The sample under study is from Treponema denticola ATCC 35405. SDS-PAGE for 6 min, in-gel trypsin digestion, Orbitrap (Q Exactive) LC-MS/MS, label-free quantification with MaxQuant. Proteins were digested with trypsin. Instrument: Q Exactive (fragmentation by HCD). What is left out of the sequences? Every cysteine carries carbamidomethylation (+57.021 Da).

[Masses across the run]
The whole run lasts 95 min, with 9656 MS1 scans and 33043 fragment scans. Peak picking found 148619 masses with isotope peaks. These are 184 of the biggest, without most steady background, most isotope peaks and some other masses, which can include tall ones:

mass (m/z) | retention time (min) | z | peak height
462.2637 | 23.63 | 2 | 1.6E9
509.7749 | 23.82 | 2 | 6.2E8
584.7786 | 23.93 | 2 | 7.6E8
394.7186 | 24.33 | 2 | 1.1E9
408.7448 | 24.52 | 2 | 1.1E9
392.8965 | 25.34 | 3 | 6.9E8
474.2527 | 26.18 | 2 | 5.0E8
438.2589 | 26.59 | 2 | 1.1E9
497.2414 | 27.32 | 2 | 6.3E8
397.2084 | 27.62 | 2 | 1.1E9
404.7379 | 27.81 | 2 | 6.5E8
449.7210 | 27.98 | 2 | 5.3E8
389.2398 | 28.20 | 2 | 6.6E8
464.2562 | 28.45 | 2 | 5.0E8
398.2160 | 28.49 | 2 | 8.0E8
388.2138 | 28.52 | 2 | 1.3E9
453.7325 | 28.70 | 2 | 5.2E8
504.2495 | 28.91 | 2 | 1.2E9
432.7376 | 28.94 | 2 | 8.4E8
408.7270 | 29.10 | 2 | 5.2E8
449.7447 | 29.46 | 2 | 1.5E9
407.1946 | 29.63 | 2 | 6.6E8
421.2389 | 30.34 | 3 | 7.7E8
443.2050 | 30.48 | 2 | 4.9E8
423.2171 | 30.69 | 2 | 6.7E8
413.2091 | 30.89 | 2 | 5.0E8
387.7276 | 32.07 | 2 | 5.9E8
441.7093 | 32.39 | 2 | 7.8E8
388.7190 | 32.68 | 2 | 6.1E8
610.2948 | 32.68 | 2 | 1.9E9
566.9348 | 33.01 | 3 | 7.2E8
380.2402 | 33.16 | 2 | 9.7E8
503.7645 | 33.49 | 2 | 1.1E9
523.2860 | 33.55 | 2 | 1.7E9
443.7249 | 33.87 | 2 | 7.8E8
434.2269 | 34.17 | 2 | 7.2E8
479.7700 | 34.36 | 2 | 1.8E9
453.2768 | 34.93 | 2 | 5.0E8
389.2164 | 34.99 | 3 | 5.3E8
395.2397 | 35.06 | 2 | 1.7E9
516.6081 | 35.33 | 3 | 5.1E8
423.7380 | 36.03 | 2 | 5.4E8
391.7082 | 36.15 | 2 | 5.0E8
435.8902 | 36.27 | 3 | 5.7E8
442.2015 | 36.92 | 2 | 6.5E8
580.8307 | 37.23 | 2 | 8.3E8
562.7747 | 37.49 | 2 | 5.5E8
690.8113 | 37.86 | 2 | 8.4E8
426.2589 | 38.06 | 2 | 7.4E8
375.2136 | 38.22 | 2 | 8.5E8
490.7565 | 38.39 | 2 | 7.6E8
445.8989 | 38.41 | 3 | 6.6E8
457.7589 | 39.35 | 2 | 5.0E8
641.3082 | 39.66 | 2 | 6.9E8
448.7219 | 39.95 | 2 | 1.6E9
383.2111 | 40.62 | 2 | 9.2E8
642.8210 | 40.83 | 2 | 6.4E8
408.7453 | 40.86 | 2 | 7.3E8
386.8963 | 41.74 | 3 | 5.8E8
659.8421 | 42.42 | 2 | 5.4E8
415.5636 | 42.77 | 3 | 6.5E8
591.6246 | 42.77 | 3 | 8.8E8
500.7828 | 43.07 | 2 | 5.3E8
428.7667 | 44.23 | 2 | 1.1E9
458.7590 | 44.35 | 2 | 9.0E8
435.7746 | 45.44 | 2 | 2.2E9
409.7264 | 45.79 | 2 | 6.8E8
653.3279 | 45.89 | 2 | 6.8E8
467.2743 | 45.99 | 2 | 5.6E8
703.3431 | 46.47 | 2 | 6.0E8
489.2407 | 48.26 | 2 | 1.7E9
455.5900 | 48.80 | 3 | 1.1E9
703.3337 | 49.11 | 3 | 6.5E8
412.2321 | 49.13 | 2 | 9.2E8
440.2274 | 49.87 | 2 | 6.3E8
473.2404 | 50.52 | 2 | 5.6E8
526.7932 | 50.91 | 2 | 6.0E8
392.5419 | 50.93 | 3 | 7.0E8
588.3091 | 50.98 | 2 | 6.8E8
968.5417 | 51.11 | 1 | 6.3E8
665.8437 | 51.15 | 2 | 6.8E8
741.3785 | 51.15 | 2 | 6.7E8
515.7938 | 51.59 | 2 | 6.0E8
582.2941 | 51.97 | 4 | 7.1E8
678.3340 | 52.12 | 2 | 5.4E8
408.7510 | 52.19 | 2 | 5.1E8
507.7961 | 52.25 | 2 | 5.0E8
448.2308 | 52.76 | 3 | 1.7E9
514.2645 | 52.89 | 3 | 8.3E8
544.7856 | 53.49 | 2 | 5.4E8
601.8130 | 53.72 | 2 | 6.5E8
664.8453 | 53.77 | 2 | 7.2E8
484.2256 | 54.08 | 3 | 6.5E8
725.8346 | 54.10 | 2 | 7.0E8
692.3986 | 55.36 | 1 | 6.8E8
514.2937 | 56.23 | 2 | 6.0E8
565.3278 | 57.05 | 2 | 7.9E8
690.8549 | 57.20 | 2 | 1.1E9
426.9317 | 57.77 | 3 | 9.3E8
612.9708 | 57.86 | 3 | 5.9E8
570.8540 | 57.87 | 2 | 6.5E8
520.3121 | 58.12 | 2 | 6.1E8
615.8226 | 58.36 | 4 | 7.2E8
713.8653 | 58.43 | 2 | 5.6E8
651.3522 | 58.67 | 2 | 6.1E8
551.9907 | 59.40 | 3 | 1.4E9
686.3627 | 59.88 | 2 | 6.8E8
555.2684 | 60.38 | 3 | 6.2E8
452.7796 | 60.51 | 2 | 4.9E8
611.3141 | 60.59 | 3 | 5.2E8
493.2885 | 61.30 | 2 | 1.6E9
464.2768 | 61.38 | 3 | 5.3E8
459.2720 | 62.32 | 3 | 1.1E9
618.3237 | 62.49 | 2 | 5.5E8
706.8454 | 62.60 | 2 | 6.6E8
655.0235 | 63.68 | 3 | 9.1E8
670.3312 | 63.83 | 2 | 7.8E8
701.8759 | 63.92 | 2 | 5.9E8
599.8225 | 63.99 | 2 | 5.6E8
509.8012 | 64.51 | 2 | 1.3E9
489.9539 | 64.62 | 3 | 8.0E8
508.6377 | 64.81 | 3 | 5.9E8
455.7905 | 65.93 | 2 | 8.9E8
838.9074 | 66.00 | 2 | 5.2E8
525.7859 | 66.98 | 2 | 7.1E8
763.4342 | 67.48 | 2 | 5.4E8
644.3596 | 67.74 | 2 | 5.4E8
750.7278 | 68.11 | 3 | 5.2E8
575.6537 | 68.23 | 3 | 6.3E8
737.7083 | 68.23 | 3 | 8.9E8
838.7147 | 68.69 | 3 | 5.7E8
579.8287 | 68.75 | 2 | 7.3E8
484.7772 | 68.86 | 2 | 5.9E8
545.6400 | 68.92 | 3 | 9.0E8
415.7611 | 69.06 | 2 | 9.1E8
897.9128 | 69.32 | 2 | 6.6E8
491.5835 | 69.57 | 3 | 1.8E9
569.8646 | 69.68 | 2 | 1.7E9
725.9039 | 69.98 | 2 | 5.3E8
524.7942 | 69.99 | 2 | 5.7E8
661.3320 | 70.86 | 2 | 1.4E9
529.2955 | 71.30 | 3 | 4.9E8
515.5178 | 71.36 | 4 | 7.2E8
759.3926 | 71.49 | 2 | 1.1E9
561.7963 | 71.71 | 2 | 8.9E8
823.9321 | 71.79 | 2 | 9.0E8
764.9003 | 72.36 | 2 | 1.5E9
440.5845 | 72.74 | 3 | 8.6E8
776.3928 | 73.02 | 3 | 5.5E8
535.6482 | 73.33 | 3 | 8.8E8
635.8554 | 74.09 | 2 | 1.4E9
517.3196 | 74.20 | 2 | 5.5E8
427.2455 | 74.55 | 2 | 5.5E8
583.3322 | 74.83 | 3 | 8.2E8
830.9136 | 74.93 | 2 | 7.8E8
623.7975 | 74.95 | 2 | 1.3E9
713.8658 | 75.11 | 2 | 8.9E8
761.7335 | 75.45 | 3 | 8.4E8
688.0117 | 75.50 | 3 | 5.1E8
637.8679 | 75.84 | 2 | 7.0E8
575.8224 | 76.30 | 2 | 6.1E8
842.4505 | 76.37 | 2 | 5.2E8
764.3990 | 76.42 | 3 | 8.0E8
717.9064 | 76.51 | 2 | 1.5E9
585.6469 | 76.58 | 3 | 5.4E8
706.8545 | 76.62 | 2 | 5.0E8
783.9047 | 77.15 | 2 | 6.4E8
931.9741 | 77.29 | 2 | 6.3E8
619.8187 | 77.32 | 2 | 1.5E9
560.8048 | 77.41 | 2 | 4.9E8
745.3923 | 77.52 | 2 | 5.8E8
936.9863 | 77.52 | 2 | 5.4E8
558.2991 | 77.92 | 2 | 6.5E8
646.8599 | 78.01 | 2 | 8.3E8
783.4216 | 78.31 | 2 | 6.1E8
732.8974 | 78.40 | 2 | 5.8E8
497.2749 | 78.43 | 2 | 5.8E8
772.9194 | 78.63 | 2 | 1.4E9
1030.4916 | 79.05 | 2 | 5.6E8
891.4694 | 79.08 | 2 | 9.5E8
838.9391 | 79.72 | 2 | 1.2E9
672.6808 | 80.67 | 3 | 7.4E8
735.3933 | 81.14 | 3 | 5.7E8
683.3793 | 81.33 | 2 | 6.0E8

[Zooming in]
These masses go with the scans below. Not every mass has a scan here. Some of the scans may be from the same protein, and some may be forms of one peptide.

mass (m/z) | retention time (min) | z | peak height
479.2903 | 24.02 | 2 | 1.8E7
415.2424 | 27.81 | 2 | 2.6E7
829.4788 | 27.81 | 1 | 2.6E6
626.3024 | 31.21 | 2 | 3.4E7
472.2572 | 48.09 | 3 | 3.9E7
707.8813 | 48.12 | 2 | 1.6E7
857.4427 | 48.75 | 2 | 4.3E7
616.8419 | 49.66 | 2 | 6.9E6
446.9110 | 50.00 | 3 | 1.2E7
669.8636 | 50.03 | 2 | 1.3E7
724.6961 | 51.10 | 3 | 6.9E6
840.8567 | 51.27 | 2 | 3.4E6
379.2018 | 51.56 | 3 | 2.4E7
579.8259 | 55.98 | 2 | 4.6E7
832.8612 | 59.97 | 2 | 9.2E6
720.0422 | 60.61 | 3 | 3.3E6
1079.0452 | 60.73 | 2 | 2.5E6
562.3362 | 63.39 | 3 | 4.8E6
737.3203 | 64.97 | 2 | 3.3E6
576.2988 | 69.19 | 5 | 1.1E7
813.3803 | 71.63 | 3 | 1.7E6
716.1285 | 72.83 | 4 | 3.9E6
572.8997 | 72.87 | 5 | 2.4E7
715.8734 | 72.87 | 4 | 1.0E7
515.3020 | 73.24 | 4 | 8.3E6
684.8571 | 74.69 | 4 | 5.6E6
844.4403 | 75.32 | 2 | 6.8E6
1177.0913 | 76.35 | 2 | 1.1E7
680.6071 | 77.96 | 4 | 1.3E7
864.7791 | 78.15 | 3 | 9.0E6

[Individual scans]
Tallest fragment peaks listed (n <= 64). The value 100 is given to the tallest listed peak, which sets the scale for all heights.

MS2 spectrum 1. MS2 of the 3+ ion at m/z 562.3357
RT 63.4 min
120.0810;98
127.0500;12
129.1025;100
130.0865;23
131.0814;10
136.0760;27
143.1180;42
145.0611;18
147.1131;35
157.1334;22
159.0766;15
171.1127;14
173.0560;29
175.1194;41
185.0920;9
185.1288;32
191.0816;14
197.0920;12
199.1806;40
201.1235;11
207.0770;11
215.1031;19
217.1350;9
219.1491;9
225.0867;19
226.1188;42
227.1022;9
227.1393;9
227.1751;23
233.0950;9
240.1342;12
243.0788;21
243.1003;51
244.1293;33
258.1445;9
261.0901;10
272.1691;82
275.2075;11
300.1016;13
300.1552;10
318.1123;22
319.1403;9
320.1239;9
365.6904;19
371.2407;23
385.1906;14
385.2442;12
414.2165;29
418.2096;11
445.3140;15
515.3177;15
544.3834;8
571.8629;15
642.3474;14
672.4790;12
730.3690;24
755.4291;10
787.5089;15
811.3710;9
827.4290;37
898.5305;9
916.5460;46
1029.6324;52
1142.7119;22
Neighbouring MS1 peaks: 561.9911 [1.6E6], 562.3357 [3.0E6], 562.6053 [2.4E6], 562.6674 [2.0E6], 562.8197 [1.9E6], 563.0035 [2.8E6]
Call: N(deam)GVSAIIIEDKVGLKK [0.90]
Peak assignments:
y1 +K: 147.1131
y2 +K: 275.2075
y4 +GL: 445.3140
y5 +V: 544.3834
y6 +K: 672.4790
y7 +D: 787.5089
y8 +E: 916.5460
y9 +I: 1029.6324
y9²⁺: 515.3177
y10 +I: 1142.7119
y10²⁺: 571.8629
b2 +N(deam)G: 173.0560
y1-H2O: 129.1025
y1-NH3: 130.0865
y8-H2O: 898.5305
a2: 145.0611
a3: 244.1293
internal VSA-H2O: 240.1342
internal VSA: 258.1445
internal SAII: 385.2442

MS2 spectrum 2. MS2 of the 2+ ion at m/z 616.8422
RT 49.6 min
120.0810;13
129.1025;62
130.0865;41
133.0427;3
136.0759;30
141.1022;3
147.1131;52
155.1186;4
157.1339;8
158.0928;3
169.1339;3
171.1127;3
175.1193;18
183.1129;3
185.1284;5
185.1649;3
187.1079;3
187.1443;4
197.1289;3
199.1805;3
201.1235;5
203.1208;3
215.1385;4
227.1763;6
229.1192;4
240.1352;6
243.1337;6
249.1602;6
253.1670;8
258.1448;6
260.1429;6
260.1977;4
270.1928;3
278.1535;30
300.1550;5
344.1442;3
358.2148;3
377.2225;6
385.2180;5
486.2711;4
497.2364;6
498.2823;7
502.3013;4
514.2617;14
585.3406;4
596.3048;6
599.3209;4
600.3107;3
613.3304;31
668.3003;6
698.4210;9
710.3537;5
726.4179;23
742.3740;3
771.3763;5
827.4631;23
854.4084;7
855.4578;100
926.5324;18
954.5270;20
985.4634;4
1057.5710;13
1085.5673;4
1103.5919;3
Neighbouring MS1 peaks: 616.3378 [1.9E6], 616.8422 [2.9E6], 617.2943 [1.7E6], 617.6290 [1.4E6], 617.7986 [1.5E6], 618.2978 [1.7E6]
Call: IRDEVIEVMK with an M+1 precursor [0.99]
Peak assignments:
y1 +K: 147.1131
y2 +M: 278.1535
y3 +V: 377.2225
b2 +IR: 270.1928
b3 +D: 385.2180
b4 +E: 514.2617
b5 +V: 613.3304
b6 +I: 726.4179
b7 +E: 855.4578
b8 +V: 954.5270
b9 +M: 1085.5673
y1-H2O: 129.1025
y1-NH3: 130.0865
y2-H2O: 260.1429
b2-NH3: 253.1670
b4-NH3: 497.2364
b5-NH3: 596.3048
a4: 486.2711
a5: 585.3406
a6: 698.4210
a7: 827.4631
a8: 926.5324
a9: 1057.5710
internal EV-CO: 201.1235
internal IE-CO: 215.1385
internal EV: 229.1192
internal IE: 243.1337
internal DEV: 344.1442

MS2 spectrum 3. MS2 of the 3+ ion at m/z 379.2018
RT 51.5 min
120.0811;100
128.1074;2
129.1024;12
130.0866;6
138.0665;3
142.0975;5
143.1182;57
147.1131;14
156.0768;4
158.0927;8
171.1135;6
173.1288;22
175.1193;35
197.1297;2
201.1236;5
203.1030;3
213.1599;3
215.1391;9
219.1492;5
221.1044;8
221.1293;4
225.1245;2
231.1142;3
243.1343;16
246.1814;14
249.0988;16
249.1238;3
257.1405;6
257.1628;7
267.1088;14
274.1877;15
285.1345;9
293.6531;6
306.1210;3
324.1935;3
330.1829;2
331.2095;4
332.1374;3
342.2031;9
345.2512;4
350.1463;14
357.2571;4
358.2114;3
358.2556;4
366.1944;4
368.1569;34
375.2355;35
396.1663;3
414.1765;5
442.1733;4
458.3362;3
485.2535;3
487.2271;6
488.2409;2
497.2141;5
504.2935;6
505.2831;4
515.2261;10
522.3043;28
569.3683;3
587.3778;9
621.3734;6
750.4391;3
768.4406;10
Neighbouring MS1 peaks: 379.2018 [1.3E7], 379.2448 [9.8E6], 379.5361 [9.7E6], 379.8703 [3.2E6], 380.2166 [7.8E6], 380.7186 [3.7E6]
Call: TEHFVFTVR [0.99]
Peak assignments:
y1 +R: 175.1193
y2 +V: 274.1877
y3 +T: 375.2355
y4 +F: 522.3043
y5 +V: 621.3734
y6 +F: 768.4406
b3 +TEH: 368.1569
b4 +F: 515.2261
y1-NH3: 158.0927
y2-NH3: 257.1628
y3-NH3: 358.2114
y4-H2O: 504.2935
y4-NH3: 505.2831
b3-H2O: 350.1463
b4-H2O: 497.2141
a2: 203.1030
a4: 487.2271
internal TV-CO: 173.1288
internal TV: 201.1236
internal FT-CO: 221.1293
internal FT-H2O: 231.1142
internal EH-H2O: 249.0988
internal FT: 249.1238
internal HF-CO: 257.1405
internal EH: 267.1088
internal HF: 285.1345
internal EHF-H2O: 396.1663
internal EHF: 414.1765
immonium F: 120.0811

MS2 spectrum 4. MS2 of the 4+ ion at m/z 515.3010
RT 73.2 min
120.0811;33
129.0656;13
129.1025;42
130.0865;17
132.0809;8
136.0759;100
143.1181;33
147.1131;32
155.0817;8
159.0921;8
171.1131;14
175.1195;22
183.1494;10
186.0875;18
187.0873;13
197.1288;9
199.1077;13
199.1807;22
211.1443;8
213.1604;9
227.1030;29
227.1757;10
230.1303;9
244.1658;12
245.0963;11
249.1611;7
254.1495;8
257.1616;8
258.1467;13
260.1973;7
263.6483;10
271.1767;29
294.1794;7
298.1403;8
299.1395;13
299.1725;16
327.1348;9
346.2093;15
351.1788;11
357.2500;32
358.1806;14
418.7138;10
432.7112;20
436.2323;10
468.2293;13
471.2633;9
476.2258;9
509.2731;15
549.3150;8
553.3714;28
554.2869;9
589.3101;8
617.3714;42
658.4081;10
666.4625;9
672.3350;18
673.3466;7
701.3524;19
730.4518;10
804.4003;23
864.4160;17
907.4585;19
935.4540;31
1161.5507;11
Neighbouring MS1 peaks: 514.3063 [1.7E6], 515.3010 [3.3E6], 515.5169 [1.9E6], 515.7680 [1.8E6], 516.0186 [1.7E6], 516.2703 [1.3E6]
Call: none found
Some peaks fit a peptide that may have been co-isolated: RHPYFYAPELLYYAQK, charge 4, m/z 515.52; its peaks: y1 147.1131, y3 346.2093, y4 509.2731, b4 554.2869, y5 672.3350, b5 701.3524, b6 864.4160, b7 935.4540, b9 1161.5507

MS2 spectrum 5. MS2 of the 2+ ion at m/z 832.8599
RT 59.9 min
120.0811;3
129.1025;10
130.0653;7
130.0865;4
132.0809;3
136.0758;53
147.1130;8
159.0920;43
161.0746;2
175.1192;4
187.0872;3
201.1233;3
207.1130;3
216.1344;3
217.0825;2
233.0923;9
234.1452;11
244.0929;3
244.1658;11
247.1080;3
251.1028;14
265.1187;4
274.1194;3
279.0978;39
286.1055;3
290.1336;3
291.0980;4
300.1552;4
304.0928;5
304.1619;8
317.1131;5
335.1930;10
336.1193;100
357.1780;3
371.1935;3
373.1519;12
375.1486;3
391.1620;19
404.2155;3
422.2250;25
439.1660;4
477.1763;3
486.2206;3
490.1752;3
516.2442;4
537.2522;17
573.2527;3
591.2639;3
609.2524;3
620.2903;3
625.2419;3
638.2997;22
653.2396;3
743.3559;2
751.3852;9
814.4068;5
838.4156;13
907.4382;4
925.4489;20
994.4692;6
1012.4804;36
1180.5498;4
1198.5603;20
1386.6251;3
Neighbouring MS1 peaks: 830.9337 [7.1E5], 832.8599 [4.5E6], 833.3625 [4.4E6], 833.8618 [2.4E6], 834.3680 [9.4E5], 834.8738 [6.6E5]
Call: YDGMWSSSLTDSTSK [0.99]
Peak assignments:
y1 +K: 147.1130
y2 +S: 234.1452
y3 +T: 335.1930
y4 +S: 422.2250
y5 +D: 537.2522
y6 +T: 638.2997
y7 +L: 751.3852
y8 +S: 838.4156
y9 +S: 925.4489
y10 +S: 1012.4804
y11 +W: 1198.5603
y13 +GM: 1386.6251
b2 +YD: 279.0978
b3 +G: 336.1193
b5 +MW: 653.2396
y1-H2O: 129.1025
y1-NH3: 130.0865
y2-H2O: 216.1344
y4-H2O: 404.2155
y6-H2O: 620.2903
y9-H2O: 907.4382
y10-H2O: 994.4692
y11-H2O: 1180.5498
a2: 251.1028
a5: 625.2419
internal SL: 201.1233
internal TD: 217.0825
internal WS: 274.1194
internal GMW: 375.1486
internal DGMW: 490.1752
immonium Y: 136.0758
immonium W: 159.0920

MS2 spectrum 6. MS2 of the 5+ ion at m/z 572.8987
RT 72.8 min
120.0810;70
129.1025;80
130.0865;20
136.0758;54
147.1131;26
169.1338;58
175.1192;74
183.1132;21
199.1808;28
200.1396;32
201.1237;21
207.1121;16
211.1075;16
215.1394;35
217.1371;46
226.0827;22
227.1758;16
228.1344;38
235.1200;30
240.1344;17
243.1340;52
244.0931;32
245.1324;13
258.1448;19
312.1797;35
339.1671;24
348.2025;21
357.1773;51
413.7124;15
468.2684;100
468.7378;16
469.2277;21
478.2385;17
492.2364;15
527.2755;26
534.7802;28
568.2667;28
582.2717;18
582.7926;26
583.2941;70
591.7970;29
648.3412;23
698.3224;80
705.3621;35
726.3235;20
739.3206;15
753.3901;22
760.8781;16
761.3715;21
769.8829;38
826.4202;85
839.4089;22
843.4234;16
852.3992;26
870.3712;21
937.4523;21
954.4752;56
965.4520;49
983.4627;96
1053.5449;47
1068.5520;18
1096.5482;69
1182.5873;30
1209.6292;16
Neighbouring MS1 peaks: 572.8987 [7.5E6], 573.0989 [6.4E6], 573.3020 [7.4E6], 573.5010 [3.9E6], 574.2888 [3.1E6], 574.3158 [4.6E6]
Call: IMEAHSGLSGLIIENLEVQKDDGVHR [0.99]
Peak assignments:
y1 +R: 175.1192
y2 +H: 312.1797
y4 +GV: 468.2684
y5 +D: 583.2941
y6 +D: 698.3224
y7 +K: 826.4202
y7²⁺: 413.7124
y8 +Q: 954.4752
y9 +V: 1053.5449
y9²⁺: 527.2755
y10 +E: 1182.5873
y10²⁺: 591.7970
y11²⁺ +L: 648.3412
y12²⁺ +N: 705.3621
y13²⁺ +E: 769.8829
b2 +IM: 245.1324
b5 +EAH: 582.2717
b7 +SG: 726.3235
b8 +L: 839.4089
b10 +SG: 983.4627
b10²⁺: 492.2364
b11 +L: 1096.5482
b12 +I: 1209.6292
y8-NH3: 937.4523
y8-H2O²⁺: 468.7378
y8-NH3²⁺: 469.2277
y10-H2O²⁺: 582.7926
y13-H2O²⁺: 760.8781
y13-NH3²⁺: 761.3715
b10-H2O: 965.4520
a2: 217.1371
a11: 1068.5520
internal LS-H2O: 183.1132
internal LI-CO: 199.1808
internal NL-CO: 200.1396
internal LS: 201.1237
internal IE-CO: 215.1394
internal EN-H2O: 226.0827
internal LI: 227.1758
internal NL: 228.1344
internal SGL-H2O: 240.1344
internal IE: 243.1340
internal EN: 244.0931
internal SGL: 258.1448
internal IEN-H2O: 339.1671
internal IEN: 357.1773

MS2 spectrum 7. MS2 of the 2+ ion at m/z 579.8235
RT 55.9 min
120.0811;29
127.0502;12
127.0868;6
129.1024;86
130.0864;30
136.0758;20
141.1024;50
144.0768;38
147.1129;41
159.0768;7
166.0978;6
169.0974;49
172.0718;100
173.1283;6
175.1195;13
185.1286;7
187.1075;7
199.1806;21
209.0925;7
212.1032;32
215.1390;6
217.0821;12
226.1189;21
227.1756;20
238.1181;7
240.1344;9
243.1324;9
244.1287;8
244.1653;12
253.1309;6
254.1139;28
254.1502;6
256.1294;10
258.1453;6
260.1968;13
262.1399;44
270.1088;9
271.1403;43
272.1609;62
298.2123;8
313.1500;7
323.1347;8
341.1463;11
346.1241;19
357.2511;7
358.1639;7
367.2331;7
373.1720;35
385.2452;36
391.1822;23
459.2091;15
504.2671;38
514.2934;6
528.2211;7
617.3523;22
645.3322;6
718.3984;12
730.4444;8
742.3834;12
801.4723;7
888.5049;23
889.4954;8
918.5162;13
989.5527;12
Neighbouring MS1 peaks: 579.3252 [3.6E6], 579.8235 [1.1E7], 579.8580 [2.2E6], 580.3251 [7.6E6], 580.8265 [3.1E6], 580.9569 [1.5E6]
Call: NGVSAIIIEDK [0.99]
Peak assignments:
y1 +K: 147.1129
y2 +D: 262.1399
y3 +E: 391.1822
y4 +I: 504.2671
y5 +I: 617.3523
y7 +AI: 801.4723
y8 +S: 888.5049
b2 +NG: 172.0718
b3 +V: 271.1403
y1-H2O: 129.1024
y1-NH3: 130.0864
y2-H2O: 244.1287
y3-H2O: 373.1720
b3-H2O: 253.1309
b3-NH3: 254.1139
b4-NH3: 341.1463
a2: 144.0768
internal SA: 159.0768
internal VS-H2O: 169.0974
internal AI: 185.1286
internal VS: 187.1075
internal II-CO: 199.1806
internal IE-CO: 215.1390
internal II: 227.1756
internal VSA-H2O: 240.1344
internal IE: 243.1324
internal SAI-H2O: 254.1502
internal VSA: 258.1453
internal SAI: 272.1609
internal AII: 298.2123
internal IED: 358.1639
internal SAII: 385.2452

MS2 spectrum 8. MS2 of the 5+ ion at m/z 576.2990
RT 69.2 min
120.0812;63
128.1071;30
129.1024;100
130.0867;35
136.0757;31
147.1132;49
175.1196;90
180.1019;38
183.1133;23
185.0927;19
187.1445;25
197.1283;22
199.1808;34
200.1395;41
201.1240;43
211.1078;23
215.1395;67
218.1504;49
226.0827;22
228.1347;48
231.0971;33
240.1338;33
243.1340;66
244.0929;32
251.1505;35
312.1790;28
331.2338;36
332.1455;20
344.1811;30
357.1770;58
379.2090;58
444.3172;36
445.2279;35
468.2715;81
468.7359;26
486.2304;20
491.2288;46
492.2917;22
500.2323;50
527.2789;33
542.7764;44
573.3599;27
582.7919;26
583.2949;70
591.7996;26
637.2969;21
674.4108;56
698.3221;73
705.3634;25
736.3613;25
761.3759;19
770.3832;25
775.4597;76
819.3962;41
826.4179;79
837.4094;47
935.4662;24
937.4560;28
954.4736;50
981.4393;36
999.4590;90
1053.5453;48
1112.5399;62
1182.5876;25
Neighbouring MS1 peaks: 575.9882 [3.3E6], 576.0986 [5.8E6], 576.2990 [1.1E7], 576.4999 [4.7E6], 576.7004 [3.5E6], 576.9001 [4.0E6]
Call: IM(ox)EAHSGLSGLIIENLEVQKDDGVHR with an M+1 precursor [0.85]
Peak assignments:
y1 +R: 175.1196
y2 +H: 312.1790
y4 +GV: 468.2715
y5 +D: 583.2949
y6 +D: 698.3221
y7 +K: 826.4179
y8 +Q: 954.4736
y9 +V: 1053.5453
y9²⁺: 527.2789
y10 +E: 1182.5876
y10²⁺: 591.7996
y12²⁺ +NL: 705.3634
b10: 999.4590
b10²⁺: 500.2323
b11 +L: 1112.5399
y8-NH3: 937.4560
y8-H2O²⁺: 468.7359
y10-H2O²⁺: 582.7919
y13-NH3²⁺: 761.3759
b2-CH4SO: 197.1283
b10-CH4SO: 935.4662
b10-H2O: 981.4393
b10-H2O²⁺: 491.2288
internal IEN: 357.1770

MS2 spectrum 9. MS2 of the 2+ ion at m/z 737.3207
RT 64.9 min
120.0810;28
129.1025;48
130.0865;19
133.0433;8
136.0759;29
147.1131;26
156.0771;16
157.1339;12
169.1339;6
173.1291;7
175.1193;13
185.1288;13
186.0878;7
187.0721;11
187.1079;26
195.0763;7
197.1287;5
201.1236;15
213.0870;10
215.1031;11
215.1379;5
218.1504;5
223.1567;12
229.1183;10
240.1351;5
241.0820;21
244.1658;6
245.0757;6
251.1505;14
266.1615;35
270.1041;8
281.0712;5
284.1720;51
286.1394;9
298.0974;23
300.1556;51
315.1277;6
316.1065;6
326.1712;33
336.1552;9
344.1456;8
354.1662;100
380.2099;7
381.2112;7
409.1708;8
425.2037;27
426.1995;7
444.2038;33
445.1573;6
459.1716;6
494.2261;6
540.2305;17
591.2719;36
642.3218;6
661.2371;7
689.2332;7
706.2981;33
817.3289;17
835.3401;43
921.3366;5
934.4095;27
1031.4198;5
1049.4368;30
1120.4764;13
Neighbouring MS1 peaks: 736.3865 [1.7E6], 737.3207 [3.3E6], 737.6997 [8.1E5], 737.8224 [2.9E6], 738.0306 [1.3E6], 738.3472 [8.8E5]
Call: (pyro)-QELADVEDFCHK [0.99]
Peak assignments:
y1 +K: 147.1131
y2 +H: 284.1720
y3 +C: 444.2038
y4 +F: 591.2719
y5 +D: 706.2981
y6 +E: 835.3401
y7 +V: 934.4095
y8 +D: 1049.4368
y9 +A: 1120.4764
b2 +(pyro)-QE: 241.0820
b3 +L: 354.1662
b4 +A: 425.2037
b5 +D: 540.2305
y1-H2O: 129.1025
y1-NH3: 130.0865
y2-H2O: 266.1615
y6-H2O: 817.3289
y6-H2O²⁺: 409.1708
y8-H2O: 1031.4198
b3-H2O: 336.1552
a2: 213.0870
a3: 326.1712
internal LA-CO: 157.1339
internal LA: 185.1288
internal AD: 187.0721
internal DV-CO: 187.1079
internal VE-CO: 201.1236
internal DV: 215.1031
internal VE: 229.1183
internal ED: 245.0757
internal CH-CO: 270.1041
internal ADV: 286.1394
internal CH: 298.0974
internal LAD: 300.1556
internal DVE: 344.1456
internal DVED: 459.1716
immonium F: 120.0810
immonium C(cam): 133.0433

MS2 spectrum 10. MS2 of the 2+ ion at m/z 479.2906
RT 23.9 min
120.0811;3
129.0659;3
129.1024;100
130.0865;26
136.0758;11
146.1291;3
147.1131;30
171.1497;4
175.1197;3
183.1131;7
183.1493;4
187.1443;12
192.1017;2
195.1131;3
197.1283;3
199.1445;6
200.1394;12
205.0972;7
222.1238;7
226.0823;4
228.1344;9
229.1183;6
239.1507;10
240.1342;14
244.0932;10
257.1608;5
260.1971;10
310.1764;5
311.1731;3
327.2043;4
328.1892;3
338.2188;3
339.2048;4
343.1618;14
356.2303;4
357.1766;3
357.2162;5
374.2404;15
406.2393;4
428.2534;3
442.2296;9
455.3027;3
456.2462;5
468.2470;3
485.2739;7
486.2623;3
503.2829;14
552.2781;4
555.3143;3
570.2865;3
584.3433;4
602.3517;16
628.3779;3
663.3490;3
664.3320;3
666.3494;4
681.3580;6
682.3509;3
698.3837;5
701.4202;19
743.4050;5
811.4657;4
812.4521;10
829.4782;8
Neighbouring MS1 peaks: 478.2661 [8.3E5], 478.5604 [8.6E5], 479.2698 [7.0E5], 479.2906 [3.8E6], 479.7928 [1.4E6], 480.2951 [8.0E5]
Call: KQVVENIK [0.99]
Peak assignments:
y1 +K: 147.1131
y2 +I: 260.1971
y3 +N: 374.2404
y4 +E: 503.2829
y5 +V: 602.3517
y6 +V: 701.4202
y7 +Q: 829.4782
b2 +KQ: 257.1608
b3 +V: 356.2303
b4 +V: 455.3027
b5 +E: 584.3433
b6 +N: 698.3837
b7 +I: 811.4657
b7²⁺: 406.2393
y1-H2O: 129.1024
y1-NH3: 130.0865
y3-NH3: 357.2162
y4-H2O: 485.2739
y7-NH3: 812.4521
b2-H2O: 239.1507
b2-NH3: 240.1342
b3-H2O: 338.2188
b3-NH3: 339.2048
b6-NH3: 681.3580
internal VV-CO: 171.1497
internal VV: 199.1445
internal QV-CO: 200.1394
internal EN-H2O: 226.0823
internal QV: 228.1344
internal VE: 229.1183
internal EN: 244.0932
internal VVE-H2O: 310.1764
internal QVV: 327.2043
internal VVE: 328.1892
internal VEN: 343.1618
internal ENI: 357.1766
internal VVEN: 442.2296
internal QVVE: 456.2462

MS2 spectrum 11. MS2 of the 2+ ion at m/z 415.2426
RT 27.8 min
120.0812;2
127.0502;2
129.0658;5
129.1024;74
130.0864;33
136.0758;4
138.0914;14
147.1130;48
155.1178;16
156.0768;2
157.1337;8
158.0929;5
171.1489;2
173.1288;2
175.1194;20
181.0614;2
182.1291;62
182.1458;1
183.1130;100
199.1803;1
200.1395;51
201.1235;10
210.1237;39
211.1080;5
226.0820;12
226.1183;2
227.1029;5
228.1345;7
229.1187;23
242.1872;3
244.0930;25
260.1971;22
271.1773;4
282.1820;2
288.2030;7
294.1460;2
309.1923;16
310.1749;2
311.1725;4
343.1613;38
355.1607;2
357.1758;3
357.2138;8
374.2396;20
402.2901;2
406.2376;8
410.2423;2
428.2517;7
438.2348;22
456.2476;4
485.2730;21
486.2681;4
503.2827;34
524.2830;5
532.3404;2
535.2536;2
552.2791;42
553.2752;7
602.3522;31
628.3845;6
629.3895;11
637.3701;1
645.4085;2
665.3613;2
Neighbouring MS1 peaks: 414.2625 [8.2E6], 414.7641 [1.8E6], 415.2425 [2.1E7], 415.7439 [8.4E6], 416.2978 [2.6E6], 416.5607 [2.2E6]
Against scan 10, this peptide measures about 128.10 Da lighter. Recurring here: scan 10's y1, y2, y3, y4 and y5. Shifted by that mass: that scan's b3 to 228.1345 (b2 here), b5 to 456.2476 (b4 here).
Call: QVVENIK [0.99]
Peak assignments:
y1 +K: 147.1130
y2 +I: 260.1971
y3 +N: 374.2396
y4 +E: 503.2827
y5 +V: 602.3522
b2 +QV: 228.1345
b4 +VE: 456.2476
y1-H2O: 129.1024
y1-NH3: 130.0864
y2-H2O: 242.1872
y3-NH3: 357.2138
y4-H2O: 485.2730
b2-H2O: 210.1237
b2-NH3: 211.1080
b3-H2O: 309.1923
b3-NH3: 310.1749
b4-H2O: 438.2348
b5-H2O: 552.2791
b6-H2O: 665.3613
a2: 200.1395
a4: 428.2517
precursor-H2O²⁺: 406.2376
internal VE-CO: 201.1235
internal EN-H2O: 226.0820
internal VE: 229.1187
internal EN: 244.0930
internal VEN: 343.1613
internal ENI: 357.1758

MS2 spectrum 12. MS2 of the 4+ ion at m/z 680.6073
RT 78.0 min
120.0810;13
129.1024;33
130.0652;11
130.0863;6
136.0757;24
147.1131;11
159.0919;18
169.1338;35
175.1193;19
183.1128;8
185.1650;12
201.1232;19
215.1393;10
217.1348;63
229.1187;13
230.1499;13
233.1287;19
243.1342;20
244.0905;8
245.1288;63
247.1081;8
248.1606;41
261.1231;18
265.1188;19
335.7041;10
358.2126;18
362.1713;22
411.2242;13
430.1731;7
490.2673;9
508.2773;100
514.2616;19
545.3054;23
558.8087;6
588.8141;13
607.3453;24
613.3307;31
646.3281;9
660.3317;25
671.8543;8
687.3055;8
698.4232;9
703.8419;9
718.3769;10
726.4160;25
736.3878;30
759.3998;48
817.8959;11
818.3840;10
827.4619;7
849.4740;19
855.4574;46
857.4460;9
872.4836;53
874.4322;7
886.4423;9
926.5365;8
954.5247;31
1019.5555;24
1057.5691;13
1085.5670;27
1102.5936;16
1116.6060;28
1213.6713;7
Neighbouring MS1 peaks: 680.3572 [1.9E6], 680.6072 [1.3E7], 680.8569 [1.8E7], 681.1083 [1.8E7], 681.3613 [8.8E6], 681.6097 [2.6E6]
Call: IRDEVIEVMKEWGGEVIEVPYTK [0.99]
Peak assignments:
y1 +K: 147.1131
y2 +T: 248.1606
y3 +Y: 411.2242
y4 +P: 508.2773
y5 +V: 607.3453
y6 +E: 736.3878
y7 +I: 849.4740
b4: 514.2616
b5 +V: 613.3307
b6 +I: 726.4160
b7 +E: 855.4574
b8 +V: 954.5247
b9 +M: 1085.5670
b10 +K: 1213.6713
b11²⁺ +E: 671.8543
b15²⁺: 886.4423
y1-H2O: 129.1024
y1-NH3: 130.0863
y2-H2O: 230.1499
y4-H2O: 490.2673
y6-H2O: 718.3769
y15-H2O²⁺: 874.4322
a6: 698.4232
a7: 827.4619
a8: 926.5365
a9: 1057.5691
internal EV-CO: 201.1232
internal IE-CO: 215.1393
internal EV: 229.1187
internal PY-CO: 233.1287
internal IE: 243.1342
internal YT-H2O: 247.1081
internal PY: 261.1231
internal YT: 265.1188
internal PYT: 362.1713
internal EWGG: 430.1731
immonium Y: 136.0757
immonium W: 159.0919

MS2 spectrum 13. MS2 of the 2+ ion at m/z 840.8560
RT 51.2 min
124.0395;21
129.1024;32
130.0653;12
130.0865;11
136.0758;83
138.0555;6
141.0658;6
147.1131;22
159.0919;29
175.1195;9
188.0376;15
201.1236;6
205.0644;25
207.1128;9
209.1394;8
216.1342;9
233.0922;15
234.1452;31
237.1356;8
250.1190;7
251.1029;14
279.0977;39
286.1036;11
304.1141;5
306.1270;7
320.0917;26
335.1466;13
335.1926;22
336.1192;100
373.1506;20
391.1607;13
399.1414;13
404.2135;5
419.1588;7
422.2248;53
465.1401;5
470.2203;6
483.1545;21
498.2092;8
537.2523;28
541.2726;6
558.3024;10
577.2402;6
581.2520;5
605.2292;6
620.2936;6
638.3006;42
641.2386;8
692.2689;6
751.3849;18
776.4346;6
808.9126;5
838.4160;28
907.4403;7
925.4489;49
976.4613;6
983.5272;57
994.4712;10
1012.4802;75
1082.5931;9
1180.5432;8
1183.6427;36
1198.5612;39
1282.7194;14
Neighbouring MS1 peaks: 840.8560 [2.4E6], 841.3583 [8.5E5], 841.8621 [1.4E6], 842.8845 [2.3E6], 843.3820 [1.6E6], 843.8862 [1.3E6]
Compared with scan 5, this peptide measures about 15.99 Da heavier. Shared peaks include that scan's y4, y5, y6, y7, y8, y9, y10 and y11.
Call: YDGM(ox)WSSSLTDSTSK [0.99]
Peak assignments:
y1 +K: 147.1131
y2 +S: 234.1452
y3 +T: 335.1926
y4 +S: 422.2248
y5 +D: 537.2523
y6 +T: 638.3006
y7 +L: 751.3849
y8 +S: 838.4160
y9 +S: 925.4489
y10 +S: 1012.4802
y11 +W: 1198.5612
b2 +YD: 279.0977
b3 +G: 336.1192
b4 +M(ox): 483.1545
y1-H2O: 129.1024
y1-NH3: 130.0865
y2-H2O: 216.1342
y4-H2O: 404.2135
y6-H2O: 620.2936
y9-H2O: 907.4403
y10-H2O: 994.4712
y11-H2O: 1180.5432
b4-CH4SO: 419.1588
b4-H2O: 465.1401
b6-CH4SO: 692.2689
a2: 251.1029
internal SL: 201.1236
internal GM(ox): 205.0644
internal TDS-H2O: 286.1036
internal TDS: 304.1141
internal DGM(ox): 320.0917
immonium Y: 136.0758
immonium W: 159.0919
Looks chimeric with: NM(ox)HVTVPTNIPQASR, charge 2, m/z 840.93; its peaks: y1 175.1195, y5 558.3024, y9 983.5272, y10 1082.5931, y11 1183.6427, y12 1282.7194

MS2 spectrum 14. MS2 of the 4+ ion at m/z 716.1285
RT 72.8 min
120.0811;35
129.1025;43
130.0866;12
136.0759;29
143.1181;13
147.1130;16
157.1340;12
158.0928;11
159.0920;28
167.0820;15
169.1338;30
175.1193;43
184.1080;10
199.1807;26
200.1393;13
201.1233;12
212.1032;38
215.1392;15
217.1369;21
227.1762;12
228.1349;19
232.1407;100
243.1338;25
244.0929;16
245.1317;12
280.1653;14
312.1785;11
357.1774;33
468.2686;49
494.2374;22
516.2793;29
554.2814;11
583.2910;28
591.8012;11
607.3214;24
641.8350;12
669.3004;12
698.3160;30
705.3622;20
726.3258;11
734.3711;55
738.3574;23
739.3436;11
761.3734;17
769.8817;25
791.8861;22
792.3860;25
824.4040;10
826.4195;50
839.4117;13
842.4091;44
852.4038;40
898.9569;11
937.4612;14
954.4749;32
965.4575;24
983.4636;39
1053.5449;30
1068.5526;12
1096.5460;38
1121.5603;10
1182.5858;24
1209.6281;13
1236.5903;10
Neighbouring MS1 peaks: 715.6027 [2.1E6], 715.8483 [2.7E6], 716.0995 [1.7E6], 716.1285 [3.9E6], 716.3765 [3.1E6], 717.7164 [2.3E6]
Call: IMEAHSGLSGLIIENLEVQKDDGVHR with an M+1 precursor [0.90]
Peak assignments:
y1 +R: 175.1193
y2 +H: 312.1785
y4 +GV: 468.2686
y5 +D: 583.2910
y6 +D: 698.3160
y7 +K: 826.4195
y8 +Q: 954.4749
y9 +V: 1053.5449
y10 +E: 1182.5858
y10²⁺: 591.8012
y12²⁺ +NL: 705.3622
y13²⁺ +E: 769.8817
b2 +IM: 245.1317
b6: 669.3004
b7 +G: 726.3258
b8 +L: 839.4117
b10 +SG: 983.4636
b11 +L: 1096.5460
b12 +I: 1209.6281
y1-NH3: 158.0928
y13-NH3²⁺: 761.3734
b10-H2O: 965.4575
a2: 217.1369
a11: 1068.5526
internal IEN: 357.1774

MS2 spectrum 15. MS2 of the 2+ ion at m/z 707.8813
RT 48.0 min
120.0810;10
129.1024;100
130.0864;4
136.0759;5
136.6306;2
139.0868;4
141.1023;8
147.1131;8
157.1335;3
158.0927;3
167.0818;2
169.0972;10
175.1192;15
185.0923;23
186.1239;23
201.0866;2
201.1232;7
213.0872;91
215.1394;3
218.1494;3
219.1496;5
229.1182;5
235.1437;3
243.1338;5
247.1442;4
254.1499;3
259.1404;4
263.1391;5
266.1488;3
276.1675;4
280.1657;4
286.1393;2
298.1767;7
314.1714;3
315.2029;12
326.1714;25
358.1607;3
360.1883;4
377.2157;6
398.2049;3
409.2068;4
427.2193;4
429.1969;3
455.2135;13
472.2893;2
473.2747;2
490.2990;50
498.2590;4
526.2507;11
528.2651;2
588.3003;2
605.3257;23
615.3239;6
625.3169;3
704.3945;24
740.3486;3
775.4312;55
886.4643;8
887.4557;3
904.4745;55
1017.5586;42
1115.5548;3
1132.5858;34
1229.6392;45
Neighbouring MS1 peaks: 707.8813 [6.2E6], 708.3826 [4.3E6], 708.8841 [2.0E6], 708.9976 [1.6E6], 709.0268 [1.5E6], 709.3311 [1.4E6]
Call: GKPDIEAVDLTTR [0.99]
Peak assignments:
y1 +R: 175.1192
y2 +T: 276.1675
y3 +T: 377.2157
y4 +L: 490.2990
y5 +D: 605.3257
y6 +V: 704.3945
y7 +A: 775.4312
y8 +E: 904.4745
y9 +I: 1017.5586
y10 +D: 1132.5858
y11 +P: 1229.6392
y11²⁺: 615.3239
b2 +GK: 186.1239
b4 +PD: 398.2049
y1-NH3: 158.0927
y2-NH3: 259.1404
y3-NH3: 360.1883
y4-H2O: 472.2893
y4-NH3: 473.2747
y5-NH3: 588.3003
y8-H2O: 886.4643
y8-NH3: 887.4557
y10-NH3: 1115.5548
b2-NH3: 169.0972
b3-NH3: 266.1488
internal PD-CO: 185.0923
internal EA: 201.0866
internal DI-CO: 201.1232
internal PD: 213.0872
internal LT: 215.1394
internal DI: 229.1182
internal IE: 243.1338
internal AVD: 286.1393
internal IEA: 314.1714
internal PDI: 326.1714
internal DIE: 358.1607
internal DIEA: 429.1969
internal PDIE: 455.2135
internal PDIEA: 526.2507
internal PDIEAV: 625.3169

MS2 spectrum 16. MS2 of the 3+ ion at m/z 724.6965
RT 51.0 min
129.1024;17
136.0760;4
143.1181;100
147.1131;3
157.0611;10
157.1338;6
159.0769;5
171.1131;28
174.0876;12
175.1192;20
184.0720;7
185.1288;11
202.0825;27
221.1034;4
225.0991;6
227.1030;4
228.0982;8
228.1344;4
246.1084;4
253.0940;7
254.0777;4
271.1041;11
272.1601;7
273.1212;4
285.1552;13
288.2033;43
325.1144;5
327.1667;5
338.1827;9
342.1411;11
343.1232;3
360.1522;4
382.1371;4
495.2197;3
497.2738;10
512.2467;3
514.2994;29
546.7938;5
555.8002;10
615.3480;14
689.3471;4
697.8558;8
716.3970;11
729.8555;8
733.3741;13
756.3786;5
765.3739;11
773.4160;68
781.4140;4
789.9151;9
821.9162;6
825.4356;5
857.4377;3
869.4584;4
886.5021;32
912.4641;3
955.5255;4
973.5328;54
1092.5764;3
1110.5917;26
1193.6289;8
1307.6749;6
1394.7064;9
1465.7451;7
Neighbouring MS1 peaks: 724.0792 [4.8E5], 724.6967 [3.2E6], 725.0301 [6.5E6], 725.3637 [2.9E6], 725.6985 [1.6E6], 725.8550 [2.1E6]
Call: GINSSALASNM(ox)HSIGTTPEIR [0.99]
Peak assignments:
y1 +R: 175.1192
y2 +I: 288.2033
y4 +PE: 514.2994
y5 +T: 615.3480
y6 +T: 716.3970
y7 +G: 773.4160
y8 +I: 886.5021
y9 +S: 973.5328
y10 +H: 1110.5917
y10²⁺: 555.8002
y13²⁺ +SNM(ox): 729.8555
y14²⁺ +A: 765.3739
y15²⁺ +L: 821.9162
y16²⁺ +A: 857.4377
b2 +GI: 171.1131
b3 +N: 285.1552
y4-NH3: 497.2738
y9-H2O: 955.5255
y10-H2O: 1092.5764
y10-H2O²⁺: 546.7938
y11-CH4SO: 1193.6289
y12-CH4SO: 1307.6749
y13-CH4SO: 1394.7064
y13-CH4SO²⁺: 697.8558
y14-CH4SO: 1465.7451
y14-CH4SO²⁺: 733.3741
y15-CH4SO²⁺: 789.9151
y16-CH4SO²⁺: 825.4356
b6-H2O: 512.2467
a2: 143.1181
internal AL-CO: 157.1338
internal SA: 159.0769
internal NS-CO: 174.0876
internal NS-H2O: 184.0720
internal AL: 185.1288
internal NS: 202.0825
internal HS: 225.0991
internal PE: 227.1030
internal SSA-H2O: 228.0982
internal IN: 228.1344
internal SSA: 246.1084
internal SAL: 272.1601
internal ASN: 273.1212
internal HSI: 338.1827
internal NSSA: 360.1522

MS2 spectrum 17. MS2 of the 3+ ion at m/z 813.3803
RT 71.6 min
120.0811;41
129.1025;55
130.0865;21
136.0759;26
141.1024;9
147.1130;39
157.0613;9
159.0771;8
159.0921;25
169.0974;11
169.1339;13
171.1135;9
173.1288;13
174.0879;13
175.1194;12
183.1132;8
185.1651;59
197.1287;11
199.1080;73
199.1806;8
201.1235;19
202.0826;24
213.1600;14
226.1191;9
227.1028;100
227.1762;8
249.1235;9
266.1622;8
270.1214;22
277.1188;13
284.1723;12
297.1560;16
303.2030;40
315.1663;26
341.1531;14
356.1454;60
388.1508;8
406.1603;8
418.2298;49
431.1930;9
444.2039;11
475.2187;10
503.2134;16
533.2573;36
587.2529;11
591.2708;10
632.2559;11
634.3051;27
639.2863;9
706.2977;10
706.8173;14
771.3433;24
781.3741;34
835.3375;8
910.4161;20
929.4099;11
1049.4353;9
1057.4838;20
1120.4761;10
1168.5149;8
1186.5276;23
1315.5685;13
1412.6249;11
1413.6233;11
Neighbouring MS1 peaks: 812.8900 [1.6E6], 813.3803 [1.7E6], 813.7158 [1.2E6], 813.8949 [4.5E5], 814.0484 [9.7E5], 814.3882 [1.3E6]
Compared with scan 9, the neutral mass is about 964.49 Da heavier. Recurring here: scan 9's y1, y2, y3, y4, y5, y6, y8 and y9.
Call: NSLFGTEAKQELADVEDFCHK [0.99]
Peak assignments:
y1 +K: 147.1130
y2 +H: 284.1723
y3 +C: 444.2039
y4 +F: 591.2708
y5 +D: 706.2977
y6 +E: 835.3375
y8 +DV: 1049.4353
y9 +A: 1120.4761
b2 +NS: 202.0826
b3 +L: 315.1663
y1-H2O: 129.1025
y1-NH3: 130.0865
y2-H2O: 266.1622
b3-H2O: 297.1560
a2: 174.0879
immonium F: 120.0811

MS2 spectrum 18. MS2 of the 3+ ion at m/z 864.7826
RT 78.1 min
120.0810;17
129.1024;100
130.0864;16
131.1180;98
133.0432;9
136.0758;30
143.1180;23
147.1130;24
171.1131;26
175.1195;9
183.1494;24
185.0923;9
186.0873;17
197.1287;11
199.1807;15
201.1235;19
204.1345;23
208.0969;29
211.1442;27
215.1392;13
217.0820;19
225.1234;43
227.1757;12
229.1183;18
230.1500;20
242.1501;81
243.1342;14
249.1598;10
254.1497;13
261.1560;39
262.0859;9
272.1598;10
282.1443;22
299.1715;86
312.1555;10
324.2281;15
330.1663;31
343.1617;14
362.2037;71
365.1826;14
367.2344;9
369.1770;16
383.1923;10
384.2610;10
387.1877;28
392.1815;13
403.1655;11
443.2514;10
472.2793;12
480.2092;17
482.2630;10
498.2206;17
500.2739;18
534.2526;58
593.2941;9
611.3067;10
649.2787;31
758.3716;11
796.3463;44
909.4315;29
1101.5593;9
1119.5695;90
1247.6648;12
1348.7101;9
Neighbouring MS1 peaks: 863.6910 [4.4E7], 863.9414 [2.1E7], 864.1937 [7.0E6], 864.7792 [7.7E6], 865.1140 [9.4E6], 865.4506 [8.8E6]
Call: LQGLTDILECTTKPIIFDGDTGGK [0.99]
Peak assignments:
y1 +K: 147.1130
y2 +G: 204.1345
y3 +G: 261.1560
y4 +T: 362.2037
y6 +GD: 534.2526
y7 +D: 649.2787
y8 +F: 796.3463
y9 +I: 909.4315
y11 +PI: 1119.5695
y12 +K: 1247.6648
y13 +T: 1348.7101
b2 +LQ: 242.1501
b3 +G: 299.1715
y1-H2O: 129.1024
y1-NH3: 130.0864
y11-H2O: 1101.5593
b2-NH3: 225.1234
b3-NH3: 282.1443
b6-NH3: 611.3067
internal GL-CO: 143.1180
internal GL: 171.1131
internal PI-CO: 183.1494
internal QG: 186.0873
internal LT-H2O: 197.1287
internal IL-CO: 199.1807
internal DI-CO: 201.1235
internal PI: 211.1442
internal LT: 215.1392
internal TD: 217.0820
internal IL: 227.1757
internal DI: 229.1183
internal TK: 230.1500
internal LE: 243.1342
internal GLT-H2O: 254.1497
internal CT: 262.0859
internal GLT: 272.1598
internal LTD-H2O: 312.1555
internal PII: 324.2281
internal LTD: 330.1663
internal GLTD: 387.1877
internal LEC: 403.1655
internal LTDI: 443.2514
immonium F: 120.0810
immonium C(cam): 133.0432

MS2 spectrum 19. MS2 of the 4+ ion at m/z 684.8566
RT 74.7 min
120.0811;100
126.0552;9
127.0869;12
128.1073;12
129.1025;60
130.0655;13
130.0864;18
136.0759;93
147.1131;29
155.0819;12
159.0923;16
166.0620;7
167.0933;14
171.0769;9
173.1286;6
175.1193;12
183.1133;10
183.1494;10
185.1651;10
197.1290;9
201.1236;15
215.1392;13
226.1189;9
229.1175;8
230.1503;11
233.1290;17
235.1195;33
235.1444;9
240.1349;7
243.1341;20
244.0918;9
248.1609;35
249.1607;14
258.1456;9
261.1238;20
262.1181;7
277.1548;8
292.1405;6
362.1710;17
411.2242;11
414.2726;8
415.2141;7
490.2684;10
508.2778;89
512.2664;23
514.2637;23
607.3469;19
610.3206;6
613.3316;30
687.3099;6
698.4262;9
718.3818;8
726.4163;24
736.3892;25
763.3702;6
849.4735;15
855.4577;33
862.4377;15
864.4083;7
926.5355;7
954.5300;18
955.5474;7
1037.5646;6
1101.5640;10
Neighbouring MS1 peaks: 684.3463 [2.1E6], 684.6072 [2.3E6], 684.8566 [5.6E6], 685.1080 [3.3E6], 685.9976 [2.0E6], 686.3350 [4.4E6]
Call: IRDEVIEVM(ox)KEWGGEVIEVPYTK with an M+1 precursor [0.98]
Peak assignments:
y1 +K: 147.1131
y2 +T: 248.1609
y3 +Y: 411.2242
y4 +P: 508.2778
y5 +V: 607.3469
y6 +E: 736.3892
y7 +I: 849.4735
b4: 514.2637
b5 +V: 613.3316
b6 +I: 726.4163
b7 +E: 855.4577
b8 +V: 954.5300
b9 +M(ox): 1101.5640
y1-H2O: 129.1025
y1-NH3: 130.0864
y2-H2O: 230.1503
y4-H2O: 490.2684
y6-H2O: 718.3818
b2-NH3²⁺: 127.0869
b9-CH4SO: 1037.5646
a6: 698.4262
a8: 926.5355
internal VP: 197.1290
internal EV-CO: 201.1236
internal IE-CO: 215.1392
internal EV: 229.1175
internal PY-CO: 233.1290
internal KE-H2O: 240.1349
internal IE: 243.1341
internal GGE: 244.0918
internal KE: 258.1456
internal PY: 261.1238
internal PYT: 362.1710
immonium Y: 136.0759
immonium W: 159.0923

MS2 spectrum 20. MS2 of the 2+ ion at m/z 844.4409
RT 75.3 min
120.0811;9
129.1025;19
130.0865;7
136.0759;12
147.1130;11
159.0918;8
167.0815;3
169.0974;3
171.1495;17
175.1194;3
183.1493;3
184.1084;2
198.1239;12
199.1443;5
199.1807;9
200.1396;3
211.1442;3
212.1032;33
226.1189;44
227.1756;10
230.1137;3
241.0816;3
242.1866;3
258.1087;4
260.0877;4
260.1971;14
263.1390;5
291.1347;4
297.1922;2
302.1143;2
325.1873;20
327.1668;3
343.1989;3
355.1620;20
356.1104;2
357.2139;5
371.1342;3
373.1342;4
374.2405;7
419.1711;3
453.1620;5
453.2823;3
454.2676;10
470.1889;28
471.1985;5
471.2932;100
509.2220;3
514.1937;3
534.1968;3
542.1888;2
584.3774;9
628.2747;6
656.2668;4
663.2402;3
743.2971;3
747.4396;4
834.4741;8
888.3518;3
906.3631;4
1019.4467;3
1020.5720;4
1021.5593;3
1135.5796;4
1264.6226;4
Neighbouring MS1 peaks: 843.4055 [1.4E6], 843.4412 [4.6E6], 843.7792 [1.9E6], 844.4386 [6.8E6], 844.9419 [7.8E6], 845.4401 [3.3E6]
Call: VVPQEDWSYIPNLK [0.99]
Peak assignments:
y1 +K: 147.1130
y2 +L: 260.1971
y3 +N: 374.2405
y4 +P: 471.2932
y5 +I: 584.3774
y6 +Y: 747.4396
y7 +S: 834.4741
y9 +DW: 1135.5796
y10 +E: 1264.6226
b2 +VV: 199.1443
y1-H2O: 129.1025
y1-NH3: 130.0865
y2-H2O: 242.1866
y3-NH3: 357.2139
y4-H2O: 453.2823
y4-NH3: 454.2676
a2: 171.1495
internal IP-CO: 183.1493
internal PN-CO: 184.1084
internal PQ-CO: 198.1239
internal IP: 211.1442
internal PN: 212.1032
internal PQ: 226.1189
internal QE-CO: 230.1137
internal QE: 258.1087
internal DW: 302.1143
internal VPQ: 325.1873
internal PQE: 355.1620
internal QED: 373.1342
internal PQED: 470.1889
internal PQEDW: 656.2668
internal PQEDWS: 743.2971
immonium Y: 136.0759
immonium W: 159.0918

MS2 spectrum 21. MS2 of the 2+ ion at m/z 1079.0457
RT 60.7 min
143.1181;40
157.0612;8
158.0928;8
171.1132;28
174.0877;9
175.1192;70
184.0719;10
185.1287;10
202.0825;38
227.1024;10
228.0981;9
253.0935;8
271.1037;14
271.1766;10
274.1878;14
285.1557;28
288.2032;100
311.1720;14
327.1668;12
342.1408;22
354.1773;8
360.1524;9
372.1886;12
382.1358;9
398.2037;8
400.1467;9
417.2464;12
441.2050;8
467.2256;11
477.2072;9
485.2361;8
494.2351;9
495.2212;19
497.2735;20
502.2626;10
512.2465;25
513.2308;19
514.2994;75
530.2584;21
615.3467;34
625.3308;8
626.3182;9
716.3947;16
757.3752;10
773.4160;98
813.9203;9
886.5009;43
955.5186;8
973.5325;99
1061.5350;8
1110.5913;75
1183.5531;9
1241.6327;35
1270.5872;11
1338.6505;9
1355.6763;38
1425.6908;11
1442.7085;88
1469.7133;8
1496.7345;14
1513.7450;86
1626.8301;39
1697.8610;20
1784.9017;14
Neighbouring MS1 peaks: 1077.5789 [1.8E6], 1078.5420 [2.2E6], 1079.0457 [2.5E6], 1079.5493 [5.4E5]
Call: GINSSALASNMHSIGTTPEIR with an M+1 precursor [0.99]
Peak assignments:
y1 +R: 175.1192
y2 +I: 288.2032
y3 +E: 417.2464
y4 +P: 514.2994
y5 +T: 615.3467
y6 +T: 716.3947
y7 +G: 773.4160
y8 +I: 886.5009
y9 +S: 973.5325
y10 +H: 1110.5913
y11 +M: 1241.6327
y12 +N: 1355.6763
y13 +S: 1442.7085
y14 +A: 1513.7450
y14²⁺: 757.3752
y15 +L: 1626.8301
y15²⁺: 813.9203
y16 +A: 1697.8610
y17 +S: 1784.9017
b2 +GI: 171.1132
b3 +N: 285.1557
b4 +S: 372.1886
b6 +SA: 530.2584
b12: 1183.5531
b13 +S: 1270.5872
y1-NH3: 158.0928
y2-NH3: 271.1766
y4-NH3: 497.2735
y9-H2O: 955.5186
y12-NH3: 1338.6505
y13-NH3: 1425.6908
b4-H2O: 354.1773
b5-H2O: 441.2050
b6-H2O: 512.2465
b6-NH3: 513.2308
b7-H2O: 625.3308
b7-NH3: 626.3182
a2: 143.1181
a6: 502.2626
internal NS-CO: 174.0877
internal NS-H2O: 184.0719
internal AL: 185.1287
internal NS: 202.0825
internal PE: 227.1024
internal NSSA: 360.1524

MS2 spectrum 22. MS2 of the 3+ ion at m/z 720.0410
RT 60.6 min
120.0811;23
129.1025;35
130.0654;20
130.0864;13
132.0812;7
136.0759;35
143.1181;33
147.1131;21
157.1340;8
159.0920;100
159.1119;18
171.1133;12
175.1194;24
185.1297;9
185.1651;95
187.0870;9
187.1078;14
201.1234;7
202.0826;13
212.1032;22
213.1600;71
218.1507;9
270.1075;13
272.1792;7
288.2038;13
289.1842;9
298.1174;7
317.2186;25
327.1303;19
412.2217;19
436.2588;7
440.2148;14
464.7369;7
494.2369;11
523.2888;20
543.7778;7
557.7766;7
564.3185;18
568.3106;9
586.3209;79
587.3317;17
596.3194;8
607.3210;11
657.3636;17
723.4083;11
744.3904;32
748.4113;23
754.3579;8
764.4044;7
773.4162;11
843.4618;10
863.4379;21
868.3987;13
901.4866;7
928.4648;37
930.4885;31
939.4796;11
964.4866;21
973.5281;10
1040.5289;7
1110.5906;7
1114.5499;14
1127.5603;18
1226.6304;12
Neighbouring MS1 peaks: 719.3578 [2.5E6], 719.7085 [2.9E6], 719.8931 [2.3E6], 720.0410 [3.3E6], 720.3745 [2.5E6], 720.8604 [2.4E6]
Call: GINSSALASNMHSIGTTPEIR with an M+2 precursor [0.50]
Peak assignments:
y1 +R: 175.1194
y2 +I: 288.2038
y7: 773.4162
y9 +SI: 973.5281
y10 +H: 1110.5906
b2 +GI: 171.1133
a2: 143.1181

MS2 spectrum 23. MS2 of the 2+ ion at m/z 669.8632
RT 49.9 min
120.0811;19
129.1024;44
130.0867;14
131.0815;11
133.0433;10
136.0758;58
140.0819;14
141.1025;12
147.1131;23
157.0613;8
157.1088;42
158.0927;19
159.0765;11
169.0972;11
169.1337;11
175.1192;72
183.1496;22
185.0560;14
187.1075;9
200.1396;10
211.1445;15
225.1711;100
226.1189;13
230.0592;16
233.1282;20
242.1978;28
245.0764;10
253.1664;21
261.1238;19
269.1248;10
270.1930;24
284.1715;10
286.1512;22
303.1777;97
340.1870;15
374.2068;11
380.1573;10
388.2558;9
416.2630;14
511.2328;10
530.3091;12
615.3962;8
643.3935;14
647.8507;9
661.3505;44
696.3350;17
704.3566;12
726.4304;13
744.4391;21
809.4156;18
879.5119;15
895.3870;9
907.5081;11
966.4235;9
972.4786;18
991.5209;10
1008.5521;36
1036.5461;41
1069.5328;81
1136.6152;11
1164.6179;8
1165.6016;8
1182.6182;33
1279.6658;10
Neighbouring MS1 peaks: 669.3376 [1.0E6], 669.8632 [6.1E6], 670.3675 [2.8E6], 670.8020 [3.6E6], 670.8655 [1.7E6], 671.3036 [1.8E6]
Call: RLPYLTYEQR [0.99]
Peak assignments:
y1 +R: 175.1192
y2 +Q: 303.1777
y5 +TYE: 696.3350
y6 +L: 809.4156
y7 +Y: 972.4786
y8 +P: 1069.5328
y9 +L: 1182.6182
b2 +RL: 270.1930
b4 +PY: 530.3091
b5 +L: 643.3935
b6 +T: 744.4391
b7 +Y: 907.5081
b8 +E: 1036.5461
y1-H2O: 157.1088
y1-NH3: 158.0927
y2-NH3: 286.1512
b2-NH3: 253.1664
b6-H2O: 726.4304
a2: 242.1978
a5: 615.3962
a7: 879.5119
a8: 1008.5521
precursor-NH3²⁺: 661.3505
internal LP-CO: 183.1496
internal LP: 211.1445
internal PY-CO: 233.1282
internal PY: 261.1238
internal LPY: 374.2068
immonium Y: 136.0758

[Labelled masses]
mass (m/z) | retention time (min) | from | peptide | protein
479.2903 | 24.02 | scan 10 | KQVVENIK | phosphoenolpyruvate mutase (Q73MU4)
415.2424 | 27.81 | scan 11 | QVVENIK | phosphoenolpyruvate mutase (Q73MU4)
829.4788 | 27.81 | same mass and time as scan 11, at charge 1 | QVVENIK | phosphoenolpyruvate mutase (Q73MU4)
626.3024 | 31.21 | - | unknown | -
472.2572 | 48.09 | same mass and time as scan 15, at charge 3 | GKPDIEAVDLTTR | phosphoenolpyruvate mutase (Q73MU4)
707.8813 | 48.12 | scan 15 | GKPDIEAVDLTTR | phosphoenolpyruvate mutase (Q73MU4)
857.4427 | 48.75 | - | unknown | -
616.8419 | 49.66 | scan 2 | IRDEVIEVMK with an M+1 precursor | phosphoenolpyruvate mutase (Q73MU4)
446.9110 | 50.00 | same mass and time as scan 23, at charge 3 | RLPYLTYEQR | phosphoenolpyruvate mutase (Q73MU4)
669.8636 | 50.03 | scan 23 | RLPYLTYEQR | phosphoenolpyruvate mutase (Q73MU4)
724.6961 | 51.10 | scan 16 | GINSSALASNM(ox)HSIGTTPEIR | phosphoenolpyruvate mutase (Q73MU4)
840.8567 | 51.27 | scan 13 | YDGM(ox)WSSSLTDSTSK | phosphoenolpyruvate mutase (Q73MU4)
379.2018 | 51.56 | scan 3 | TEHFVFTVR | phosphoenolpyruvate mutase (Q73MU4)
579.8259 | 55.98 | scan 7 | NGVSAIIIEDK | phosphoenolpyruvate mutase (Q73MU4)
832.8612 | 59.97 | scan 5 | YDGMWSSSLTDSTSK | phosphoenolpyruvate mutase (Q73MU4)
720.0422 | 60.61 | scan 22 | GINSSALASNMHSIGTTPEIR with an M+2 precursor (only a guess) | phosphoenolpyruvate mutase (Q73MU4), if the peptide is right
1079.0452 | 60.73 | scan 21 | GINSSALASNMHSIGTTPEIR with an M+1 precursor | phosphoenolpyruvate mutase (Q73MU4)
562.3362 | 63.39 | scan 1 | N(deam)GVSAIIIEDKVGLKK | phosphoenolpyruvate mutase (Q73MU4)
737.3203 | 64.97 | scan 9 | (pyro)-QELADVEDFCHK | phosphoenolpyruvate mutase (Q73MU4)
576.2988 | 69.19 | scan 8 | IM(ox)EAHSGLSGLIIENLEVQKDDGVHR with an M+1 precursor | phosphoenolpyruvate mutase (Q73MU4)
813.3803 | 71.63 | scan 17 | NSLFGTEAKQELADVEDFCHK | phosphoenolpyruvate mutase (Q73MU4)
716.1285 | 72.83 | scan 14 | IMEAHSGLSGLIIENLEVQKDDGVHR with an M+1 precursor | phosphoenolpyruvate mutase (Q73MU4)
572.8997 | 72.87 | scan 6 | IMEAHSGLSGLIIENLEVQKDDGVHR | phosphoenolpyruvate mutase (Q73MU4)
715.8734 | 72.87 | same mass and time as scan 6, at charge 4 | IMEAHSGLSGLIIENLEVQKDDGVHR | phosphoenolpyruvate mutase (Q73MU4)
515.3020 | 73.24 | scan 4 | unknown | -
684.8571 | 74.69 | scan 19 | IRDEVIEVM(ox)KEWGGEVIEVPYTK with an M+1 precursor | phosphoenolpyruvate mutase (Q73MU4)
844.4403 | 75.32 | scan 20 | VVPQEDWSYIPNLK | phosphoenolpyruvate mutase (Q73MU4)
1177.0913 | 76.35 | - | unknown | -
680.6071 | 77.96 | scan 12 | IRDEVIEVMKEWGGEVIEVPYTK | phosphoenolpyruvate mutase (Q73MU4)
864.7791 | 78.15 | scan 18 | LQGLTDILECTTKPIIFDGDTGGK | phosphoenolpyruvate mutase (Q73MU4)

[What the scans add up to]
- Scans 1, 2, 3, 5, 6, 7, 8, 9, 10, 11, 12, 13, 14, 15, 16, 17, 18, 19, 20, 21 and 23: 16 peptides of phosphoenolpyruvate mutase (TDE_1413, Q73MU4). These scans cover residues 46-63, 68-81, 102-145, 161-247 and 252-288 of its 433 residues. Scan 22 may belong here too.